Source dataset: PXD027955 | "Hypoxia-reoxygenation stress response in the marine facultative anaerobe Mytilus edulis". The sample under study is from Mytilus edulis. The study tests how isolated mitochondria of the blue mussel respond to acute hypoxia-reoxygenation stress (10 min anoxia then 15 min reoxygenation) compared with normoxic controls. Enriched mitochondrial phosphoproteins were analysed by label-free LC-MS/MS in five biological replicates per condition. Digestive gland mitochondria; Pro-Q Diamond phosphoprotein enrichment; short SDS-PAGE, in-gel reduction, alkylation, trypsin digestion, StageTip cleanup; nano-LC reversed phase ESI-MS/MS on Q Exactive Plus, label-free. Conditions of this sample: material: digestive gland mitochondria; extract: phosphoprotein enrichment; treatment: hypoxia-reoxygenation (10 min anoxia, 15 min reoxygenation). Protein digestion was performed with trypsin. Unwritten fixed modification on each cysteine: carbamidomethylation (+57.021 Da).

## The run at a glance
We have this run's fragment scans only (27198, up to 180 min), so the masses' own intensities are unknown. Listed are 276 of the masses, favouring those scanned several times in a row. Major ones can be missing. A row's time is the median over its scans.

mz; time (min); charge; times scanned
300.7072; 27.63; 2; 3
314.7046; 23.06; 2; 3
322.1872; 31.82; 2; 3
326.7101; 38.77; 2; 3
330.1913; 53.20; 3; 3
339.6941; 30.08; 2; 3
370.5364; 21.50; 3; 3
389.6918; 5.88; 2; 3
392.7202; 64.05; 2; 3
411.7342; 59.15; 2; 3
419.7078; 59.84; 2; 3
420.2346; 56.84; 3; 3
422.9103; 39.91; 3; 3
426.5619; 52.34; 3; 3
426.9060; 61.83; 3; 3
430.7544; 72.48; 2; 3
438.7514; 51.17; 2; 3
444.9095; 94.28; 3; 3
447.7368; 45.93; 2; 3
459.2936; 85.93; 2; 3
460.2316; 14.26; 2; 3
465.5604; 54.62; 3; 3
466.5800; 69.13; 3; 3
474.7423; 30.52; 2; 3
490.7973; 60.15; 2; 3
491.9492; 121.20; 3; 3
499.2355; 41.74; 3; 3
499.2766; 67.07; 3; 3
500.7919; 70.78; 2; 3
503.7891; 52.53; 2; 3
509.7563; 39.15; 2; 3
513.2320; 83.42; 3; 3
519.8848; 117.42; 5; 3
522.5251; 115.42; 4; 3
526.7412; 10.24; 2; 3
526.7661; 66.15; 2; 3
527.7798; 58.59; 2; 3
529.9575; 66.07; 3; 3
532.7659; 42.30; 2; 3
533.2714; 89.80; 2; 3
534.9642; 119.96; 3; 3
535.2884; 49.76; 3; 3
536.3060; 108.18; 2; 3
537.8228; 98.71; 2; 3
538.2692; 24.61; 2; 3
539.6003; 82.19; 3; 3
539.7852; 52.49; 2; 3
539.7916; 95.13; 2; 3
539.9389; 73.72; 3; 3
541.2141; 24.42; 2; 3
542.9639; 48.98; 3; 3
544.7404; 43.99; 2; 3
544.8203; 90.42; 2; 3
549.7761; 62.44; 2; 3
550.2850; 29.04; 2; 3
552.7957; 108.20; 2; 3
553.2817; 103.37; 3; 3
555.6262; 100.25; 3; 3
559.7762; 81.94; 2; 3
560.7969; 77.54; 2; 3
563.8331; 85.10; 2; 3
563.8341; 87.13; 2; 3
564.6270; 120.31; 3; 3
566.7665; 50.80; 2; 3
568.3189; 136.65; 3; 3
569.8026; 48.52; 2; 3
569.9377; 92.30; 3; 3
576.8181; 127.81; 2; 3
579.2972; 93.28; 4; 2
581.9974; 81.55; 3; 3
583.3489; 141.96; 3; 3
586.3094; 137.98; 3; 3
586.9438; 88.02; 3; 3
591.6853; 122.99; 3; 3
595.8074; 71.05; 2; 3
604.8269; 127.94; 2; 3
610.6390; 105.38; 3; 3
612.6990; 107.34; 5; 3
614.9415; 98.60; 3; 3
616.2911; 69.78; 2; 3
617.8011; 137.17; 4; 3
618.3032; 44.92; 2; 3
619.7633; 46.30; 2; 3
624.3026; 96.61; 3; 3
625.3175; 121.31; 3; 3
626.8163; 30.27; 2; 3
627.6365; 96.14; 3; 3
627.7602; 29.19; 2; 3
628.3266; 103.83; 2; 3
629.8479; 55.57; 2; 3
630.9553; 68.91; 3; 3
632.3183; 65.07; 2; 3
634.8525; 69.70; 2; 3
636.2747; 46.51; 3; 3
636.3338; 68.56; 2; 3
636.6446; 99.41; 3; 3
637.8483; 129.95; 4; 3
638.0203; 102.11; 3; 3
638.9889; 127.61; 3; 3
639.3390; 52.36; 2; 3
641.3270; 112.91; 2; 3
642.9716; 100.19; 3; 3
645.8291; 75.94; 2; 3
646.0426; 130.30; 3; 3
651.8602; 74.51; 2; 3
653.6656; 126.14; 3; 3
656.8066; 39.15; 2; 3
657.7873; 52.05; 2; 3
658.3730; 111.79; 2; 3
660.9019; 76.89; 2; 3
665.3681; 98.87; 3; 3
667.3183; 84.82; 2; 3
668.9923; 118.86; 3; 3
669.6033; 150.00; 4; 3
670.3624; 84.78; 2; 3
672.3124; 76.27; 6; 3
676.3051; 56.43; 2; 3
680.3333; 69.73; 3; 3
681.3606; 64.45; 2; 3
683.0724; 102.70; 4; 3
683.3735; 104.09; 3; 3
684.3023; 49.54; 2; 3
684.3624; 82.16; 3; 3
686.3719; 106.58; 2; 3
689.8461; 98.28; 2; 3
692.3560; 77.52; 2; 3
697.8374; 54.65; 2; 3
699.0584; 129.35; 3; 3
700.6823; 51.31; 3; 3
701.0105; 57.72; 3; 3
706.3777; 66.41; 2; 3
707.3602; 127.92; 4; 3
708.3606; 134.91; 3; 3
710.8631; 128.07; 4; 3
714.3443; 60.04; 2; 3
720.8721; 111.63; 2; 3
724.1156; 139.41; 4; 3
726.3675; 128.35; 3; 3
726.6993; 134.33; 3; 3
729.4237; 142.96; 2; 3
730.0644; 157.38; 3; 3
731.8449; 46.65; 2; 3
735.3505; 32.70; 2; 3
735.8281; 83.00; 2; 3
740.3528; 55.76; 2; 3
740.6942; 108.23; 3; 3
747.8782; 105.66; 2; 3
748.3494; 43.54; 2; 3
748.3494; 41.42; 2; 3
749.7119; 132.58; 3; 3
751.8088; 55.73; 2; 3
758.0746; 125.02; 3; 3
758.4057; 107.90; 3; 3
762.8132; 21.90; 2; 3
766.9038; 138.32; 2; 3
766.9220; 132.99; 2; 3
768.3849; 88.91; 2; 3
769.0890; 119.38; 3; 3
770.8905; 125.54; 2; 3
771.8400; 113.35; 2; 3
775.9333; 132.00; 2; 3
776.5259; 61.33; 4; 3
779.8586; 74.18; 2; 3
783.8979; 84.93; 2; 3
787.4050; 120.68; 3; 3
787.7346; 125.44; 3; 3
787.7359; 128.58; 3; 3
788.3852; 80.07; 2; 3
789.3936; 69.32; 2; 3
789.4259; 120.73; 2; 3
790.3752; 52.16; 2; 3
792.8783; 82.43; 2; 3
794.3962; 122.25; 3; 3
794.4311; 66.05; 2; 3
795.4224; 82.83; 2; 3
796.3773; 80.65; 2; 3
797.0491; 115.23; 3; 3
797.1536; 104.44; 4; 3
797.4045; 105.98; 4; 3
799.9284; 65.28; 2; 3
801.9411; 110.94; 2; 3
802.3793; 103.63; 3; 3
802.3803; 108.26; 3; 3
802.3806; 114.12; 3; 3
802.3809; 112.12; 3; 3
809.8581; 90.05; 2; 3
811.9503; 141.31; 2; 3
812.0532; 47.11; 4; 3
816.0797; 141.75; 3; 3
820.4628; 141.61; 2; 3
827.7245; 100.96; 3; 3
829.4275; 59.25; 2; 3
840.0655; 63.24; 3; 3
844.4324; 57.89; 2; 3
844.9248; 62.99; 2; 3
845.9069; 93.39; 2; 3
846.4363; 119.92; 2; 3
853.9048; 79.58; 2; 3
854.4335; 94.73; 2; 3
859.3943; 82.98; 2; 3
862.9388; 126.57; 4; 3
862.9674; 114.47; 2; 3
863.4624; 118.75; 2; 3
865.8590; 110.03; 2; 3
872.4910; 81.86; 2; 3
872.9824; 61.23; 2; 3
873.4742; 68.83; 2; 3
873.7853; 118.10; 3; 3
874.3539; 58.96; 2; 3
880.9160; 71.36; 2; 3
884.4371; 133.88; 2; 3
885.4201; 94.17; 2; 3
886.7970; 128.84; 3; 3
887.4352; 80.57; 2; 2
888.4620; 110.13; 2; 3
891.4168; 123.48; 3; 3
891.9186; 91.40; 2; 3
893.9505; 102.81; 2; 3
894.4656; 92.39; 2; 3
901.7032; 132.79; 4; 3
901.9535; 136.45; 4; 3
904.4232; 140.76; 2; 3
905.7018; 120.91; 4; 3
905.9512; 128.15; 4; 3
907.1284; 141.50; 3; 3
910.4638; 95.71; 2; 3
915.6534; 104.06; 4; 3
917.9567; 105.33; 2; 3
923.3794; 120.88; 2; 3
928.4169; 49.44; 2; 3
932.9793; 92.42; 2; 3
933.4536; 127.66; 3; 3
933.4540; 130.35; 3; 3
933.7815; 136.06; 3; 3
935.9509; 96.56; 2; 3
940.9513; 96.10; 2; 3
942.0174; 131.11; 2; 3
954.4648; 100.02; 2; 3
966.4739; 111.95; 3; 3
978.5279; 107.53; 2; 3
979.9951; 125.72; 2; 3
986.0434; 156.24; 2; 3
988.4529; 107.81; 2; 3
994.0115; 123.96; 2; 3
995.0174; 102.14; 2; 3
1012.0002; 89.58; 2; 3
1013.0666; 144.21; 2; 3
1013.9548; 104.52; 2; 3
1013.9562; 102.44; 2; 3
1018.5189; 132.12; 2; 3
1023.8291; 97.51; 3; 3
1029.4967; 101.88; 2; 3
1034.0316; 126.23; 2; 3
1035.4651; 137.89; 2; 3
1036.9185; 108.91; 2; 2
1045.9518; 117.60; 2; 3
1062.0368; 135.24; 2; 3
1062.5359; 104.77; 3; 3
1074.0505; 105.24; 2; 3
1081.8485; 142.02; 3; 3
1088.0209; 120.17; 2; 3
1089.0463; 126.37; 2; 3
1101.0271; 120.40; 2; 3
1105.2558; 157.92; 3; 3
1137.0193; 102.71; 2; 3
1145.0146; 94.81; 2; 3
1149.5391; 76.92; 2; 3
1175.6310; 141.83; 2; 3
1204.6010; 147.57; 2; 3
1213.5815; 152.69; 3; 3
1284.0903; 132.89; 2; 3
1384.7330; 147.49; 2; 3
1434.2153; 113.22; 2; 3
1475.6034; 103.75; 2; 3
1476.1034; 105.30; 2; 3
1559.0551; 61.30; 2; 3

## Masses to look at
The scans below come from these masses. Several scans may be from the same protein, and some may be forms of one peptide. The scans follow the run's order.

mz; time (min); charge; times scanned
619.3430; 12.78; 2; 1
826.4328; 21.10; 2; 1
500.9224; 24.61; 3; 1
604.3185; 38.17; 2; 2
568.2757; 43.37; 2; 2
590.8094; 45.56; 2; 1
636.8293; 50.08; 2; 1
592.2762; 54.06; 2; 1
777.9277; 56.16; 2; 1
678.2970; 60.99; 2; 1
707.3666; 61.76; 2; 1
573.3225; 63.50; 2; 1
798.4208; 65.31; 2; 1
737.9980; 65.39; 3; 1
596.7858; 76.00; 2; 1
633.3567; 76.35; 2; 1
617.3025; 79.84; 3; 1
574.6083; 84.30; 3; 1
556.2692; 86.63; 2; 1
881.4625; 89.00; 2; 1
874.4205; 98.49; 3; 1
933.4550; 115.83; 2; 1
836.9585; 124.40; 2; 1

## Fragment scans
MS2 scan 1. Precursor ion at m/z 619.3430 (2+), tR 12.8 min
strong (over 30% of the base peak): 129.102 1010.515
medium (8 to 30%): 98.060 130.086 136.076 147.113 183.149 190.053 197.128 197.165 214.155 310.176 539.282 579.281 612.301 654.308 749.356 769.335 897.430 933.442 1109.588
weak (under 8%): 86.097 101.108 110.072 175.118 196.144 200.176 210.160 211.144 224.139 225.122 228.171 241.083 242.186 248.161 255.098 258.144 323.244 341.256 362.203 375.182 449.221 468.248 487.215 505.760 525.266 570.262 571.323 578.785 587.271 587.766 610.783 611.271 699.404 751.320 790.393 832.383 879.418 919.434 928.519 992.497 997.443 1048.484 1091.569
Annotated peaks: 147.113 -> y1 +K; 310.176 -> y2 +Y; 468.248 -> y4 +GT; 539.282 -> y5 +A; 654.308 -> y6 +D; 769.335 -> y7 +D; 897.430 -> y8 +K; 449.221 -> y8++; 1010.515 -> y9 +I; 505.760 -> y9++; 1109.588 -> y10 +V; 228.171 -> b2 +KV; 341.256 -> b3 +I; 699.404 -> b6 +KDD; 1091.569 -> b10; 129.102 -> y1-H2O; 130.086 -> y1-NH3; 751.320 -> y7-H2O; 879.418 -> y8-H2O; 992.497 -> y9-H2O; 210.160 -> b2-H2O; 211.144 -> b2-NH3; 323.244 -> b3-H2O; 101.108 -> a1; 200.176 -> a2; 242.186 -> int. IK; 86.097 -> imm(L/I); 136.076 -> imm(Y)
Peptide candidates:
- KVIKDDAGTYK (firm, 99%)

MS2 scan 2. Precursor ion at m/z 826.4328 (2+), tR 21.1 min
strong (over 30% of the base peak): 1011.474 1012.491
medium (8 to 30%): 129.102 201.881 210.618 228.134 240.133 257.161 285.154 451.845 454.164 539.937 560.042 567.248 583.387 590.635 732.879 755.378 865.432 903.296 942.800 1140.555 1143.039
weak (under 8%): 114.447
Annotated peaks: 1011.474 -> y10; 228.134 -> b2 +VQ; 285.154 -> b3 +G; 257.161 -> a3
Peptide candidates:
- VQGVQKPPAGQPSDSR at M+1 (tentative, 45%)

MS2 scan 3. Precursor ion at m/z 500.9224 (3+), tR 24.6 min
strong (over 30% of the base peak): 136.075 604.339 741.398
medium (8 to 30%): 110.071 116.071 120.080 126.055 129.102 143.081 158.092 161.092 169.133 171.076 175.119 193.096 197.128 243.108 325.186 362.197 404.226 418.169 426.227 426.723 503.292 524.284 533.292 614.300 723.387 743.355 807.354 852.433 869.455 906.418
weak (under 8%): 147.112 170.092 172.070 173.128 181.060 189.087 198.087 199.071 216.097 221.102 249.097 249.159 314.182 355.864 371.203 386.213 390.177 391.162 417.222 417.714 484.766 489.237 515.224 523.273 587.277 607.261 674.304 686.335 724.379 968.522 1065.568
Annotated peaks: 175.119 -> y1 +R; 404.226 -> y3 +QT; 503.292 -> y4 +V; 604.339 -> y5 +T; 741.398 -> y6 +H; 371.203 -> y6++; 869.455 -> y7 +Q; 968.522 -> y8 +V; 484.766 -> y8++; 1065.568 -> y9 +P; 533.292 -> y9++; 216.097 -> b2 +QS; 158.092 -> y1-NH3; 386.213 -> y3-H2O; 723.387 -> y6-H2O; 362.197 -> y6-H2O++; 852.433 -> y7-NH3; 426.227 -> y7-H2O++; 426.723 -> y7-NH3++; 524.284 -> y9-H2O++; 198.087 -> b2-H2O; 199.071 -> b2-NH3; 418.169 -> b4-H2O; 515.224 -> b5-H2O; 169.133 -> int. PV-CO; 197.128 -> int. PV; 325.186 -> int. PVQ; 110.071 -> imm(H); 136.075 -> imm(Y)
Peptide candidates:
- QSGYPVQHTVQTR (firm, 99%)

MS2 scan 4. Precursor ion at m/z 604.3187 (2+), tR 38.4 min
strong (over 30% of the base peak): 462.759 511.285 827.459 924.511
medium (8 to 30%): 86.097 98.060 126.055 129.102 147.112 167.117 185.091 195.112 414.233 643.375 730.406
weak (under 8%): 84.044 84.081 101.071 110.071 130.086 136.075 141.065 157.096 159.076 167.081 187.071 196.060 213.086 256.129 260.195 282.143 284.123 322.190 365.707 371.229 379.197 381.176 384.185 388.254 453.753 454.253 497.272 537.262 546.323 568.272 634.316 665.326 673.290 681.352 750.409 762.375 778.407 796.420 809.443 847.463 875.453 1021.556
Annotated peaks: 147.112 -> y1 +K; 260.195 -> y2 +L; 388.254 -> y3 +Q; 546.323 -> y5 +SA; 643.375 -> y6 +P; 322.190 -> y6++; 730.406 -> y7 +S; 365.707 -> y7++; 827.459 -> y8 +P; 414.233 -> y8++; 924.511 -> y9 +P; 462.759 -> y9++; 1021.556 -> y10 +P; 511.285 -> y10++; 187.071 -> b2 +AD; 284.123 -> b3 +P; 381.176 -> b4 +P; 129.102 -> y1-H2O; 130.086 -> y1-NH3; 371.229 -> y3-NH3; 809.443 -> y8-H2O; 453.753 -> y9-H2O++; 159.076 -> a2; 256.129 -> a3; 157.096 -> int. PS-CO; 167.081 -> int. PS-H2O; 167.117 -> int. PP-CO; 185.091 -> int. PS; 195.112 -> int. PP; 213.086 -> int. DP; 282.143 -> int. PPS; 379.197 -> int. PPPS; 384.185 -> int. PSAQ; 497.272 -> int. PSAQL; 537.262 -> int. PPSPSA; 568.272 -> int. PSPSAQ; 84.044 -> imm(Q-NH3); 84.081 -> imm(K-NH3); 86.097 -> imm(L/I); 101.071 -> imm(Q); 454.253 -> y9-H2O++ M+1
Peptide candidates:
- ADPPPSPSAQLK (firm, 99%)

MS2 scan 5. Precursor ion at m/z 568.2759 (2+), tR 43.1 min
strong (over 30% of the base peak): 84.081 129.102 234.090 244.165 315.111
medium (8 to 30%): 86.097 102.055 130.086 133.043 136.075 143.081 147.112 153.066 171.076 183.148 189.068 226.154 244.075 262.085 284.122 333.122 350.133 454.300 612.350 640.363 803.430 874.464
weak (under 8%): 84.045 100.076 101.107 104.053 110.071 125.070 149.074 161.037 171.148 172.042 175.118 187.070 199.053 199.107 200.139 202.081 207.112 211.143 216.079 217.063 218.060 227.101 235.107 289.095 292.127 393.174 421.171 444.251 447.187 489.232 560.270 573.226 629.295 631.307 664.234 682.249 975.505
Annotated peaks: 147.112 -> y1 +K; 244.165 -> y2 +P; 454.300 -> y4 +PI; 640.363 -> y6 +GE; 803.430 -> y7 +Y; 874.464 -> y8 +A; 975.505 -> y9 +T; 262.085 -> b2 +CT; 333.122 -> b3 +A; 682.249 -> b6 +YGE; 129.102 -> y1-H2O; 130.086 -> y1-NH3; 226.154 -> y2-H2O; 244.075 -> b2-H2O; 315.111 -> b3-H2O; 664.234 -> b6-H2O; 133.043 -> a1; 234.090 -> a2; 183.148 -> int. PI-CO; 187.070 -> int. GE; 199.107 -> int. EP-CO; 207.112 -> int. AY-CO; 211.143 -> int. PI; 227.101 -> int. EP; 235.107 -> int. AY; 284.122 -> int. GEP; 292.127 -> int. AYG; 350.133 -> int. YGE; 393.174 -> int. TAYG; 421.171 -> int. AYGE; 447.187 -> int. YGEP; 84.045 -> imm(E-H2O); 84.081 -> imm(K-NH3); 86.097 -> imm(L/I); 101.107 -> imm(K); 102.055 -> imm(E); 136.075 -> imm(Y)
Peptide candidates:
- CTAYGEPIPK (firm, 99%)

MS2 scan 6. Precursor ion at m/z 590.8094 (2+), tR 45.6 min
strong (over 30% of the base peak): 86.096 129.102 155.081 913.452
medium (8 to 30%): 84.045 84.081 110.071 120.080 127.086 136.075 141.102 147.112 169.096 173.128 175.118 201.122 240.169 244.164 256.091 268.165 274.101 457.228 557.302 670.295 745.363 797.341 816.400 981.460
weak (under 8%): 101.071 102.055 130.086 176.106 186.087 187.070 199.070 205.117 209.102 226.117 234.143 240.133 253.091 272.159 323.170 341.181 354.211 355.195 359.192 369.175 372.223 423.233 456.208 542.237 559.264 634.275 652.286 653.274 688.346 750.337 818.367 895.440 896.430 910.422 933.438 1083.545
Annotated peaks: 147.112 -> y1 +K; 244.164 -> y2 +P; 372.223 -> y3 +Q; 557.302 -> y5 +GQ; 688.346 -> y6 +M; 745.363 -> y7 +G; 816.400 -> y8 +A; 913.452 -> y9 +P; 457.228 -> y9++; 155.081 -> b2 +PG; 268.165 -> b3 +I; 129.102 -> y1-H2O; 130.086 -> y1-NH3; 354.211 -> y3-H2O; 355.195 -> y3-NH3; 896.430 -> y9-NH3; 127.086 -> a2; 240.169 -> a3; 141.102 -> int. PA-CO; 169.096 -> int. PA; 186.087 -> int. GQ; 226.117 -> int. QP; 542.237 -> int. PAGMGQ; 84.045 -> imm(Q-NH3); 84.081 -> imm(K-NH3); 86.096 -> imm(L/I); 101.071 -> imm(Q)
Peptide candidates:
- PGIPAGMGQQPK (firm, 99%)

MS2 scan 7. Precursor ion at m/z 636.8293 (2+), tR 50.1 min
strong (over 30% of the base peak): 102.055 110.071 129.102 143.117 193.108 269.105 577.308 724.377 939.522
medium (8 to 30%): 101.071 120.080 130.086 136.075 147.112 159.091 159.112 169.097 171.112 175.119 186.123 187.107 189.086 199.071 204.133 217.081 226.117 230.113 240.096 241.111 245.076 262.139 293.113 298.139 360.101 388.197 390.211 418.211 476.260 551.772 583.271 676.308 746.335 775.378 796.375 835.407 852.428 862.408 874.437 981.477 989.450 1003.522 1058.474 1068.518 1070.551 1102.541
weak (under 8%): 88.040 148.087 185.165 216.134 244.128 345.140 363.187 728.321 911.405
Annotated peaks: 147.112 -> y1 +K; 262.139 -> y2 +D; 363.187 -> y3 +T; 583.271 -> y5 +GY; 746.335 -> y6 +Y; 874.437 -> y7 +K; 989.450 -> y8 +D; 1102.541 -> y9 +L; 551.772 -> y9++; 171.112 -> b2 +AV; 129.102 -> y1-H2O; 130.086 -> y1-NH3; 244.128 -> y2-H2O; 728.321 -> y6-H2O; 143.117 -> a2; 88.040 -> imm(D); 136.075 -> imm(Y)
Peptide candidates:
- AVLDKYGYTDK (firm, 99%)

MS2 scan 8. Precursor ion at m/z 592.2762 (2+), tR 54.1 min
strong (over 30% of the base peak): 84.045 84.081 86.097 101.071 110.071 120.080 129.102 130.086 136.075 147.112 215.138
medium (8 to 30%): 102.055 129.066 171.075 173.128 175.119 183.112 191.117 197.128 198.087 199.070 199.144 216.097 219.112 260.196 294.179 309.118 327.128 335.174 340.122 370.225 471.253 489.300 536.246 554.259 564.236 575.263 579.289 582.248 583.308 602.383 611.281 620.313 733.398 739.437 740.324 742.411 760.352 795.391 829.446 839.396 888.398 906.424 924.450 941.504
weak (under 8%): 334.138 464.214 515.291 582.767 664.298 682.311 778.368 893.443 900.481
Annotated peaks: 147.112 -> y1 +K; 335.174 -> y3 +GM; 464.214 -> y4 +E; 611.281 -> y5 +F; 740.324 -> y6 +E; 839.396 -> y7 +V; 216.097 -> b2 +QS; 129.102 -> y1-H2O; 130.086 -> y1-NH3; 198.087 -> b2-H2O; 199.070 -> b2-NH3; 327.128 -> b3-NH3; 554.259 -> b5-H2O; 101.071 -> a1; 582.767 -> precursor-H2O++; 334.138 -> int. FEG; 84.045 -> imm(E-H2O); 84.081 -> imm(K-NH3); 102.055 -> imm(E); 120.080 -> imm(F)
Peptide candidates:
- QSQVEFEGMK at M+1 (firm, 99%)

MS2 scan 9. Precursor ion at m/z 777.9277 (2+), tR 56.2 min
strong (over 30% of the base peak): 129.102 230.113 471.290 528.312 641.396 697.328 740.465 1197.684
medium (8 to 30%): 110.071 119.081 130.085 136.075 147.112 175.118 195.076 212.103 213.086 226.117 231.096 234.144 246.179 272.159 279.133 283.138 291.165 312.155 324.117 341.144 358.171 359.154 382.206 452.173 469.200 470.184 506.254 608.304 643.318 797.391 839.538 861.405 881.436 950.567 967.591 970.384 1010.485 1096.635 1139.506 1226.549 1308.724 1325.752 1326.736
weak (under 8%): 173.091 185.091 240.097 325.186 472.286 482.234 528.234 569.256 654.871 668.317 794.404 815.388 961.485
Annotated peaks: 147.112 -> y1 +K; 246.179 -> y2 +V; 471.290 -> y4 +PQ; 528.312 -> y5 +G; 641.396 -> y6 +L; 740.465 -> y7 +V; 839.538 -> y8 +V; 967.591 -> y9 +Q; 1096.635 -> y10 +E; 1197.684 -> y11 +T; 230.113 -> b2 +TQ; 358.171 -> b3 +Q; 815.388 -> b7; 129.102 -> y1-H2O; 130.085 -> y1-NH3; 950.567 -> y9-NH3; 1308.724 -> y12-NH3; 212.103 -> b2-H2O; 213.086 -> b2-NH3; 341.144 -> b3-NH3; 226.117 -> int. PQ; 231.096 -> int. TE; 283.138 -> int. GPQ; 325.186 -> int. PQV; 359.154 -> int. QTE; 382.206 -> int. GPQV
Peptide candidates:
- TQQTEQVVLGPQVK (firm, 99%)

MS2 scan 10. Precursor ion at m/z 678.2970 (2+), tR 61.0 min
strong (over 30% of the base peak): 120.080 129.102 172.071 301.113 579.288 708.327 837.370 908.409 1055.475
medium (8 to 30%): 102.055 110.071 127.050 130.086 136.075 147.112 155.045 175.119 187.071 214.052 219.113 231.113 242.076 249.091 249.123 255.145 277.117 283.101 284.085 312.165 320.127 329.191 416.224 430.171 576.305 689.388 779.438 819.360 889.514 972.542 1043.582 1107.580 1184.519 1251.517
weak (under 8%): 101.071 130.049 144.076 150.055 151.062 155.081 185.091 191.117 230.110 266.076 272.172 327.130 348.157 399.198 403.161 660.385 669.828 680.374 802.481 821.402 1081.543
Annotated peaks: 175.119 -> y1 +R; 272.172 -> y2 +P; 329.191 -> y3 +G; 416.224 -> y4 +S; 579.288 -> y5 +Y; 708.327 -> y6 +E; 837.370 -> y7 +E; 908.409 -> y8 +A; 1055.475 -> y9 +F; 1184.519 -> y10 +E; 172.071 -> b2 +NG; 301.113 -> b3 +E; 255.145 -> y2-NH3; 312.165 -> y3-NH3; 399.198 -> y4-NH3; 819.360 -> y7-H2O; 155.045 -> b2-NH3; 283.101 -> b3-H2O; 284.085 -> b3-NH3; 430.171 -> b4-H2O; 144.076 -> a2; 155.081 -> int. GP; 187.071 -> int. GE; 191.117 -> int. FA-CO; 219.113 -> int. FA; 249.123 -> int. EF-CO; 277.117 -> int. EF; 348.157 -> int. EFA; 102.055 -> imm(E); 120.080 -> imm(F); 136.075 -> imm(Y)
Peptide candidates:
- NGEFAEEYSGPR (firm, 99%)

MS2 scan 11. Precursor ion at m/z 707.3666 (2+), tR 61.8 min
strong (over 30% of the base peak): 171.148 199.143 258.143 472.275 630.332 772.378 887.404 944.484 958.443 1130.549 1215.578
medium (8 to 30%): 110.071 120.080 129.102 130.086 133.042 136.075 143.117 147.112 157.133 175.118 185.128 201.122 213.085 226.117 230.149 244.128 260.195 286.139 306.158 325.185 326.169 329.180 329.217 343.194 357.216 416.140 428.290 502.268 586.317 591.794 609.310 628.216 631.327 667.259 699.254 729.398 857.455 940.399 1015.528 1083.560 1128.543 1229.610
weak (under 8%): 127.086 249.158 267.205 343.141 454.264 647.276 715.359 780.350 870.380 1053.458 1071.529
Annotated peaks: 147.112 -> y1 +K; 260.195 -> y2 +L; 472.275 -> y4 +PD; 586.317 -> y5 +N; 715.359 -> y6 +E; 772.378 -> y7 +G; 887.404 -> y8 +N[Deamidated]; 958.443 -> y9 +A; 1071.529 -> y10 +I; 1128.543 -> y11 +G; 1215.578 -> y12 +S; 199.143 -> b2 +VV; 343.194 -> b4 +SG; 129.102 -> y1-H2O; 130.086 -> y1-NH3; 357.216 -> y3-H2O; 454.264 -> y4-H2O; 870.380 -> y8-NH3; 325.185 -> b4-H2O; 171.148 -> a2; 157.133 -> int. IA-CO; 185.128 -> int. IA; 213.085 -> int. PD; 226.117 -> int. VSG-H2O; 244.128 -> int. VSG; 258.143 -> int. SGI; 326.169 -> int. PDL; 329.180 -> int. SGIA; 416.140 -> int. N[Deamidated]GEN
Peptide candidates:
- VVSGIAN[Deamidated]GENPDLK (firm, 99%)

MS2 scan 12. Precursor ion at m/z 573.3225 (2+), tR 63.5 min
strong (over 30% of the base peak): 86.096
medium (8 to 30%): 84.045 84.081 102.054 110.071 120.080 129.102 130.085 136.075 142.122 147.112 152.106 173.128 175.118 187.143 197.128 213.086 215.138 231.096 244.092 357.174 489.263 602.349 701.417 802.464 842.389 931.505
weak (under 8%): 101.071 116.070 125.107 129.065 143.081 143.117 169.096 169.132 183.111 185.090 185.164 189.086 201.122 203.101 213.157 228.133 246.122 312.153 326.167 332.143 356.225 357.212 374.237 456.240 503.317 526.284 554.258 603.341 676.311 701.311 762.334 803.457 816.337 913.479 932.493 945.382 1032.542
Annotated peaks: 147.112 -> y1 +K; 374.237 -> y3 +QV; 489.263 -> y4 +D; 602.349 -> y5 +I; 701.417 -> y6 +V; 802.464 -> y7 +T; 931.505 -> y8 +E; 215.138 -> b2 +LT; 129.102 -> y1-H2O; 130.085 -> y1-NH3; 356.225 -> y3-H2O; 357.212 -> y3-NH3; 197.128 -> b2-H2O; 326.167 -> b3-H2O; 526.284 -> b5-H2O; 187.143 -> a2; 173.128 -> int. TV-CO; 183.111 -> int. TV-H2O; 185.164 -> int. VI-CO; 201.122 -> int. TV; 203.101 -> int. TE-CO; 213.086 -> int. TE-H2O; 213.157 -> int. VI; 228.133 -> int. QV; 231.096 -> int. TE; 244.092 -> int. DQ; 332.143 -> int. TET; 357.174 -> int. IDQ; 456.240 -> int. VIDQ; 84.045 -> imm(E-H2O); 84.081 -> imm(K-NH3); 86.096 -> imm(L/I); 101.071 -> imm(Q); 102.054 -> imm(E)
Peptide candidates:
- LTETVIDQVK (firm, 99%)

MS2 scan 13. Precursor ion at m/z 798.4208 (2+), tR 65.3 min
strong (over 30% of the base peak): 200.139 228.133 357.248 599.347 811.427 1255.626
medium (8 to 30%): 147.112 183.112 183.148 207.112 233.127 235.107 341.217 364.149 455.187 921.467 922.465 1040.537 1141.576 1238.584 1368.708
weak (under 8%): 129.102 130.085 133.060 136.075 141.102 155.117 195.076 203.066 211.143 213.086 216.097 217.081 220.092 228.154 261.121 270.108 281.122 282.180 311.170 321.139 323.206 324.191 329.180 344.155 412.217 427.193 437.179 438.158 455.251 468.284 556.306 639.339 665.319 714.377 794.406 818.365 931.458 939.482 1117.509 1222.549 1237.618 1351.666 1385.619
Annotated peaks: 147.112 -> y1 +K; 357.248 -> y3 +PI; 599.347 -> y6 +GGQ; 714.377 -> y7 +D; 811.427 -> y8 +P; 939.482 -> y9 +Q; 1040.537 -> y10 +T; 1141.576 -> y11 +T; 1255.626 -> y12 +N; 1368.708 -> y13 +L; 228.133 -> b2 +NL; 341.217 -> b3 +L; 556.306 -> b5 +NT; 129.102 -> y1-H2O; 130.085 -> y1-NH3; 468.284 -> y4-NH3; 794.406 -> y8-NH3; 921.467 -> y9-H2O; 922.465 -> y9-NH3; 1237.618 -> y12-H2O; 1238.584 -> y12-NH3; 1351.666 -> y13-NH3; 323.206 -> b3-H2O; 324.191 -> b3-NH3; 639.339 -> b6-H2O; 1222.549 -> b12-NH3; 200.139 -> a2; 183.148 -> int. PI-CO; 211.143 -> int. PI; 213.086 -> int. PD; 216.097 -> int. NT; 270.108 -> int. PDG; 311.170 -> int. LNT-H2O; 329.180 -> int. LNT; 455.187 -> int. PDGGQ
Peptide candidates:
- NLLNTTQPDGGQPIK (firm, 99%)

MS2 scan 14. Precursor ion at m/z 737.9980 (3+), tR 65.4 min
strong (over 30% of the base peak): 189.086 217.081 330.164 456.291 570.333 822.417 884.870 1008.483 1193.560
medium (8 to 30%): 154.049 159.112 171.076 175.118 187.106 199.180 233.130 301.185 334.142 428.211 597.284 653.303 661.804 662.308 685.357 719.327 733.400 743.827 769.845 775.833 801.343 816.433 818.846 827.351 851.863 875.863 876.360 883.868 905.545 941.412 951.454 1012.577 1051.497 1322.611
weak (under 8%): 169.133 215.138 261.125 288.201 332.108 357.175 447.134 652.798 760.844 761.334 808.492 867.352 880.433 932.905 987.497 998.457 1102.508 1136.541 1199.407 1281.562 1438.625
Annotated peaks: 175.118 -> y1 +R; 288.201 -> y2 +L; 456.291 -> y4 +PA; 570.333 -> y5 +N; 685.357 -> y6 +D; 822.417 -> y7 +H; 951.454 -> y8 +E; 1008.483 -> y9 +G; 1136.541 -> y10 +Q; 1193.560 -> y11 +G; 597.284 -> y11++; 1322.611 -> y12 +E; 661.804 -> y12++; 769.845 -> y14++ +TD; 827.351 -> y15++ +D; 884.870 -> y16++ +D; 941.412 -> y17++ +I; 217.081 -> b2 +SE; 330.164 -> b3 +I; 652.798 -> y12-H2O++; 760.844 -> y14-H2O++; 761.334 -> y14-NH3++; 818.846 -> y15-NH3++; 875.863 -> y16-H2O++; 876.360 -> y16-NH3++; 932.905 -> y17-NH3++; 189.086 -> a2; 332.108 -> int. DDT; 447.134 -> int. DDTD; 653.303 -> y12-H2O++ M+1; 662.308 -> y12++ M+1
Peptide candidates:
- SEIIDDTDEGQGEHDNPALR at M+1 (firm, 99%)

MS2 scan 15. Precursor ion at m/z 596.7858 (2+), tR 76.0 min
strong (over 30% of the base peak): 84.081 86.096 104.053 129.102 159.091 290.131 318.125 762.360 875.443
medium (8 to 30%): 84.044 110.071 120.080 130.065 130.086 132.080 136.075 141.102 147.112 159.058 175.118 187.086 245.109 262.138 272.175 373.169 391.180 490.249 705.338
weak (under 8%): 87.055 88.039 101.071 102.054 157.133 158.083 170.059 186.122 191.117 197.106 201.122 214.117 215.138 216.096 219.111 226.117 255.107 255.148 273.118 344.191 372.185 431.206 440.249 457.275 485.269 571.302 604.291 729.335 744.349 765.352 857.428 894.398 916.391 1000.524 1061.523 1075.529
Annotated peaks: 147.112 -> y1 +K; 262.138 -> y2 +D; 391.180 -> y3 +E; 490.249 -> y4 +V; 604.291 -> y5 +N; 705.338 -> y6 +T; 762.360 -> y7 +G; 875.443 -> y8 +L; 1061.523 -> y9 +W; 318.125 -> b2 +MW; 431.206 -> b3 +L; 129.102 -> y1-H2O; 130.086 -> y1-NH3; 245.109 -> y2-NH3; 373.169 -> y3-H2O; 744.349 -> y7-H2O; 857.428 -> y8-H2O; 290.131 -> a2; 186.122 -> int. NV-CO; 214.117 -> int. NV; 216.096 -> int. TN; 255.107 -> int. GTN-H2O; 273.118 -> int. GTN; 372.185 -> int. GTNV; 84.044 -> imm(E-H2O); 84.081 -> imm(K-NH3); 86.096 -> imm(L/I); 87.055 -> imm(N); 88.039 -> imm(D); 102.054 -> imm(E); 104.053 -> imm(M); 159.091 -> imm(W)
Peptide candidates:
- MWLGTNVEDK (firm, 99%)

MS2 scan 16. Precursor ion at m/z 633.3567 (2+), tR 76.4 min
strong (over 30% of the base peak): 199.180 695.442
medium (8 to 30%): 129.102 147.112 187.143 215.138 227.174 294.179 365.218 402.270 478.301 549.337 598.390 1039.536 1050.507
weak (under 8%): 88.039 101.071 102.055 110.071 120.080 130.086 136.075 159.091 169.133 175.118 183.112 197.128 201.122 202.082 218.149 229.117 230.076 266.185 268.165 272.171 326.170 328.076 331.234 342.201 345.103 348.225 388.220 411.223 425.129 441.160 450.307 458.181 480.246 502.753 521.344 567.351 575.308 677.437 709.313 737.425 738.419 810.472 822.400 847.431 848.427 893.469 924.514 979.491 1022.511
Annotated peaks: 147.112 -> y1 +K; 218.149 -> y2 +A; 331.234 -> y3 +L; 402.270 -> y4 +A; 598.390 -> y6 +PV; 695.442 -> y7 +P; 348.225 -> y7++; 810.472 -> y8 +D; 924.514 -> y9 +N; 1039.536 -> y10 +D; 227.174 -> b2 +LL; 342.201 -> b3 +D; 129.102 -> y1-H2O; 130.086 -> y1-NH3; 201.122 -> y2-NH3; 1022.511 -> y10-NH3; 199.180 -> a2; 169.133 -> int. PV-CO; 197.128 -> int. PV; 202.082 -> int. DN-CO; 229.117 -> int. LD; 230.076 -> int. DN; 268.165 -> int. PVA; 294.179 -> int. PPV; 345.103 -> int. DND; 365.218 -> int. PPVA; 478.301 -> int. PPVAL; 549.337 -> int. PPVALA; 88.039 -> imm(D)
Peptide candidates:
- LLDNDPPVALAK (firm, 99%)

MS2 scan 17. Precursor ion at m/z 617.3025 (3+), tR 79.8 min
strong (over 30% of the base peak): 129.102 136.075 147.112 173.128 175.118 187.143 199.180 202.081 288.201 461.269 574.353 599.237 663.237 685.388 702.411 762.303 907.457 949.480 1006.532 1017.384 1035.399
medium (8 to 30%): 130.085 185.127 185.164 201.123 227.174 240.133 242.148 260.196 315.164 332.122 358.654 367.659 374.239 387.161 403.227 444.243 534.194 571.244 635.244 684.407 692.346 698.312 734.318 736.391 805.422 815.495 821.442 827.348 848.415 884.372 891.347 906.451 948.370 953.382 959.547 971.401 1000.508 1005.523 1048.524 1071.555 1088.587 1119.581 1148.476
Annotated peaks: 147.112 -> y1 +K; 260.196 -> y2 +L; 374.239 -> y3 +N; 461.269 -> y4 +S; 574.353 -> y5 +I; 702.411 -> y6 +Q; 815.495 -> y7 +L; 959.547 -> y9 +GS; 1088.587 -> y10 +E; 387.161 -> b3 +DDR; 534.194 -> b4 +M[Oxidation]; 663.237 -> b5 +E; 332.122 -> b5++; 762.303 -> b6 +V; 891.347 -> b7 +E; 948.370 -> b8 +G; 1035.399 -> b9 +S; 1148.476 -> b10 +L; 129.102 -> y1-H2O; 130.085 -> y1-NH3; 444.243 -> y4-NH3; 684.407 -> y6-H2O; 685.388 -> y6-NH3; 1071.555 -> y10-NH3; 599.237 -> b5-CH4SO; 698.312 -> b6-CH4SO; 827.348 -> b7-CH4SO; 884.372 -> b8-CH4SO; 971.401 -> b9-CH4SO; 1017.384 -> b9-H2O; 635.244 -> a5; 173.128 -> int. SL-CO; 201.123 -> int. SL; 202.081 -> int. SN; 242.148 -> int. LQ; 315.164 -> int. ISN
Peptide candidates:
- DDRM[Oxidation]EVEGSLQISNLK (firm, 99%)

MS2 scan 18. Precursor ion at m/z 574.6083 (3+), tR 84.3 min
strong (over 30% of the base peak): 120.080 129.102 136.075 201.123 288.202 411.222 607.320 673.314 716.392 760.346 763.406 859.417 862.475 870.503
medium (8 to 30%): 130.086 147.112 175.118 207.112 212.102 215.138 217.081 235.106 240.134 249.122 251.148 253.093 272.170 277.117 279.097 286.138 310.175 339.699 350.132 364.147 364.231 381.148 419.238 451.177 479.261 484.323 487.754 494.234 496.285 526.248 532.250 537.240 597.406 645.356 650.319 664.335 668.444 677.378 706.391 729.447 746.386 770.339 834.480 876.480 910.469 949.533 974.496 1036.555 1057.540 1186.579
Annotated peaks: 175.118 -> y1 +R; 288.202 -> y2 +L; 645.356 -> y5 +LED; 716.392 -> y6 +A; 910.469 -> y8 +GH; 1057.540 -> y9 +F; 1186.579 -> y10 +E; 279.097 -> b2 +YD; 120.080 -> imm(F); 136.075 -> imm(Y)
Peptide candidates:
- YDEKEFGHALEDLR (firm, 99%)
Another precursor seems to contribute: LLHDQVGVVSFDTYK [z=3] - 147.112 -> y1; 310.175 -> y2; 364.231 -> b3; 411.222 -> y3; 479.261 -> b4; 526.248 -> y4; 607.320 -> b5; 673.314 -> y5; 706.391 -> b6; 760.346 -> y6; 763.406 -> b7; 859.417 -> y7; 862.475 -> b8

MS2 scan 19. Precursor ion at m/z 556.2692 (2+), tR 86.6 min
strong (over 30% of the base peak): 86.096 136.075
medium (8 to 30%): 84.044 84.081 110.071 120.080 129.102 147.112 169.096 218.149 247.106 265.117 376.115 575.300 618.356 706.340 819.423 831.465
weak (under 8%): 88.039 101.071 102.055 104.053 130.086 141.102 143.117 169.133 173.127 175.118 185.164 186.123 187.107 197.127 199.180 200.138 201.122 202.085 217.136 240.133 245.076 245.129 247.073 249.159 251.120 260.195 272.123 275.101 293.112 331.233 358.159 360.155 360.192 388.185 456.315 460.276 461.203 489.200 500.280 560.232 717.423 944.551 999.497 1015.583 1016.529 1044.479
Annotated peaks: 147.112 -> y1 +K; 218.149 -> y2 +A; 331.233 -> y3 +I; 460.276 -> y4 +E; 575.300 -> y5 +D; 706.340 -> y6 +M; 819.423 -> y7 +I; 293.112 -> b2 +EY; 129.102 -> y1-H2O; 130.086 -> y1-NH3; 200.138 -> y2-H2O; 201.122 -> y2-NH3; 275.101 -> b2-H2O; 388.185 -> b3-H2O; 102.055 -> a1; 265.117 -> a2; 217.136 -> int. IM-CO; 245.076 -> int. DE; 245.129 -> int. IM; 247.073 -> int. MD; 358.159 -> int. DEI; 360.155 -> int. IMD; 376.115 -> int. MDE; 489.200 -> int. IMDE; 84.044 -> imm(E-H2O); 84.081 -> imm(K-NH3); 86.096 -> imm(L/I); 88.039 -> imm(D); 104.053 -> imm(M); 136.075 -> imm(Y)
Peptide candidates:
- EYIMDEIAK (firm, 99%)

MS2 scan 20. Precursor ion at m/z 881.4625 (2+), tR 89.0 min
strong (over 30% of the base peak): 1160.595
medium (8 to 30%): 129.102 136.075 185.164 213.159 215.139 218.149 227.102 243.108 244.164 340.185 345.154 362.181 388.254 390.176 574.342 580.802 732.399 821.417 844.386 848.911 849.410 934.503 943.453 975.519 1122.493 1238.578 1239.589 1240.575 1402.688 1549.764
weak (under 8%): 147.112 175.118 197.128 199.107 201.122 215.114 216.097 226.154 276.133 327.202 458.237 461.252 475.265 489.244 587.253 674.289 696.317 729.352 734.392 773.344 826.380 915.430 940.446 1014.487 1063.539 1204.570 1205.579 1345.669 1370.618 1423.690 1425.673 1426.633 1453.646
Annotated peaks: 147.112 -> y1 +K; 218.149 -> y2 +A; 388.254 -> y4 +AV; 734.392 -> y7 +CSV; 821.417 -> y8 +S; 934.503 -> y9 +I; 1063.539 -> y10 +E; 1160.595 -> y11 +P; 580.802 -> y11++; 1345.669 -> y14 +GGA; 1402.688 -> y15 +G; 1549.764 -> y16 +F; 213.159 -> b2 +IV; 129.102 -> y1-H2O; 201.122 -> y2-NH3; 185.164 -> a2; 199.107 -> int. PE-CO; 227.102 -> int. PE; 243.108 -> int. GGGA; 340.185 -> int. PEI
Peptide candidates:
- IVFGGGAPEISCSVAVAK (firm, 99%)

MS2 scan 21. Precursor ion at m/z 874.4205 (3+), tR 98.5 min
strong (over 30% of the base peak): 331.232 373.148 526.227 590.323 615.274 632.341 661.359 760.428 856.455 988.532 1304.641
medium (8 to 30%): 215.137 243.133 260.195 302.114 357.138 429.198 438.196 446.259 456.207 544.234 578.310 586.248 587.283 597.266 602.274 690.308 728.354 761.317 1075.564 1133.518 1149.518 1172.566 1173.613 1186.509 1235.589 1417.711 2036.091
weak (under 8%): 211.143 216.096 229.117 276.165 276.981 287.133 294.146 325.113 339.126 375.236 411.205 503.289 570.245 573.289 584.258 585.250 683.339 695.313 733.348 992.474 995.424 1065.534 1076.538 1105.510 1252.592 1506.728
Annotated peaks: 276.165 -> y2 +TR; 375.236 -> y3 +V; 503.289 -> y4 +Q; 590.323 -> y5 +S; 661.359 -> y6 +A; 760.428 -> y7 +V; 988.532 -> y9 +DI; 1075.564 -> y10 +S; 1304.641 -> y12 +DN; 1417.711 -> y13 +I; 573.289 -> y5-NH3; 1172.566 -> y11-NH3; 1065.534 -> y20-H2O++; 357.138 -> b4-H2O; 456.207 -> b5-H2O; 585.250 -> b6-H2O; 1186.509 -> b12-H2O; 287.133 -> int. ASQ
Peptide candidates:
- EGTSVEITDGSQIDNSDIVASQVTR (good, 90%)

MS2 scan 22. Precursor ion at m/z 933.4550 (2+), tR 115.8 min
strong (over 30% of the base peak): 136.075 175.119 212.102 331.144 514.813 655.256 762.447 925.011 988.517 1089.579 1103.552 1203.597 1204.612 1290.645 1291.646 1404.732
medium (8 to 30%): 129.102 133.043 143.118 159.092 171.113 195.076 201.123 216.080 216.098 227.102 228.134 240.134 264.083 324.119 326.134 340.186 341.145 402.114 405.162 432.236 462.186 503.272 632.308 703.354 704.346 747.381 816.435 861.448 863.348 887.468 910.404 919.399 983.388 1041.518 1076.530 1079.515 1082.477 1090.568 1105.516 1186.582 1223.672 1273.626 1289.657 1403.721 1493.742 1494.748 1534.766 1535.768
Annotated peaks: no ion series assigned
Peptide candidates: not identified

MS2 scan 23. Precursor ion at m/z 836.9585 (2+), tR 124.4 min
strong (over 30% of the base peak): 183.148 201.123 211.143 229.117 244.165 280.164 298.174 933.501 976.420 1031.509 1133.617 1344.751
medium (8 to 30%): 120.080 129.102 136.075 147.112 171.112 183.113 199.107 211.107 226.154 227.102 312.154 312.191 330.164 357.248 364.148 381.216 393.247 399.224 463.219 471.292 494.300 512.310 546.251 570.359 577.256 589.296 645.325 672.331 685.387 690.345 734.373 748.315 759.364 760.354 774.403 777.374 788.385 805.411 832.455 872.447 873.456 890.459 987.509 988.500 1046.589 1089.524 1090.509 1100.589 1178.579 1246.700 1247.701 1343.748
Annotated peaks: 147.112 -> y1 +K; 244.165 -> y2 +P; 357.248 -> y3 +I; 471.292 -> y4 +N; 570.359 -> y5 +V; 685.387 -> y6 +D; 832.455 -> y7 +F; 933.501 -> y8 +T; 1046.589 -> y9 +I; 1133.617 -> y10 +S; 1246.700 -> y11 +I; 1343.748 -> y12 +P; 229.117 -> b2 +EV; 330.164 -> b3 +T; 129.102 -> y1-H2O; 226.154 -> y2-H2O; 211.107 -> b2-H2O; 312.154 -> b3-H2O; 201.123 -> a2; 280.164 -> int. VTP-H2O; 298.174 -> int. VTP; 312.191 -> int. TPI; 364.148 -> int. TFD; 399.224 -> int. TPIS; 463.219 -> int. TFDV; 512.310 -> int. PISIT; 120.080 -> imm(F); 1247.701 -> y11 M+1; 1344.751 -> y12 M+1
Peptide candidates:
- EVTPISITFDVNIPK (firm, 99%)

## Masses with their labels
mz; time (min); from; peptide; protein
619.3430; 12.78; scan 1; KVIKDDAGTYK; NCAM (A0A8S3QLI7)
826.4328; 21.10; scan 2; VQGVQKPPAGQPSDSR at M+1 (only a guess); Constitutive coactivator of PPAR-gamma-like protein 1,Constitutive coactivator of PPAR-gamma-like protein 2 (A0A8S3VKE3), if the peptide is right
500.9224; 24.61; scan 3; QSGYPVQHTVQTR; Constitutive coactivator of PPAR-gamma-like protein 1,Constitutive coactivator of PPAR-gamma-like protein 2 (A0A8S3VKE3)
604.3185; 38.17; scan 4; ADPPPSPSAQLK; NCAM (A0A8S3QLI7)
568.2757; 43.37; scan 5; CTAYGEPIPK; NCAM (A0A8S3QLI7)
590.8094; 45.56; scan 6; PGIPAGMGQQPK; Constitutive coactivator of PPAR-gamma-like protein 1,Constitutive coactivator of PPAR-gamma-like protein 2 (A0A8S3VKE3)
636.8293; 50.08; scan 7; AVLDKYGYTDK; protein disulfide-isomerase (A0A8S3QTX6)
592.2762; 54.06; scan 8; QSQVEFEGMK at M+1; BICD (A0A8S3V3Q7)
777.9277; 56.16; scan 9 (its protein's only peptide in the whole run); TQQTEQVVLGPQVK; RP-S14e (A0A8S3Q9Z1) (rests on one peptide)
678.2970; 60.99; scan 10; NGEFAEEYSGPR; protein disulfide-isomerase (A0A8S3QTX6)
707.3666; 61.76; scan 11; VVSGIAN[Deamidated]GENPDLK; NCAM (A0A8S3QLI7)
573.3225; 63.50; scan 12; LTETVIDQVK; BICD (A0A8S3V3Q7)
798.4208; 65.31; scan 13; NLLNTTQPDGGQPIK; Constitutive coactivator of PPAR-gamma-like protein 1,Constitutive coactivator of PPAR-gamma-like protein 2 (A0A8S3VKE3)
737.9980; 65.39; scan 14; SEIIDDTDEGQGEHDNPALR at M+1; BICD (A0A8S3V3Q7)
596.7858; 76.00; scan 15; MWLGTNVEDK; Constitutive coactivator of PPAR-gamma-like protein 1,Constitutive coactivator of PPAR-gamma-like protein 2 (A0A8S3VKE3)
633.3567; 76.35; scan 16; LLDNDPPVALAK; protein disulfide-isomerase (A0A8S3QTX6)
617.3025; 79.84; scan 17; DDRM[Oxidation]EVEGSLQISNLK; NCAM (A0A8S3QLI7)
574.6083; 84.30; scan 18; YDEKEFGHALEDLR; BICD (A0A8S3V3Q7)
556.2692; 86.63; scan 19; EYIMDEIAK; Constitutive coactivator of PPAR-gamma-like protein 1,Constitutive coactivator of PPAR-gamma-like protein 2 (A0A8S3VKE3)
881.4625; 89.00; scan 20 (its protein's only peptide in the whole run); IVFGGGAPEISCSVAVAK; T-complex protein 1 subunit epsilon (A0A8S3PRI9) (rests on one peptide)
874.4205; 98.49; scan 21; EGTSVEITDGSQIDNSDIVASQVTR; NCAM (A0A8S3QLI7)
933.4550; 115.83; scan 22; unknown; -
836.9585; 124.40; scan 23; EVTPISITFDVNIPK; NCAM (A0A8S3QLI7)

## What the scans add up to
- Scans 1, 4, 5, 11, 17, 21 and 23: 7 peptides of NCAM (MEDL_9544, A0A8S3QLI7). These scans cover residues 37-50, 264-274, 316-325, 331-371 and 501-527 of its 566 residues.
- Scans 3, 6, 13, 15 and 19: 5 peptides of Constitutive coactivator of PPAR-gamma-like protein 1,Constitutive coactivator of PPAR-gamma-like protein 2 (MEDL_65602, A0A8S3VKE3). These scans cover residues 215-223, 255-269, 340-352, 580-589 and 834-845 of its 1119 residues. Scan 2 may belong here too.
- Scans 7, 10 and 16: 3 peptides of protein disulfide-isomerase (MEDL_14712, A0A8S3QTX6). These scans cover residues 265-276, 302-313 and 385-395 of its 1576 residues.
- Scans 8, 12, 14 and 18: 4 peptides of BICD (MEDL_60630, A0A8S3V3Q7). These scans cover residues 192-201, 283-302, 462-475 and 598-607 of its 801 residues.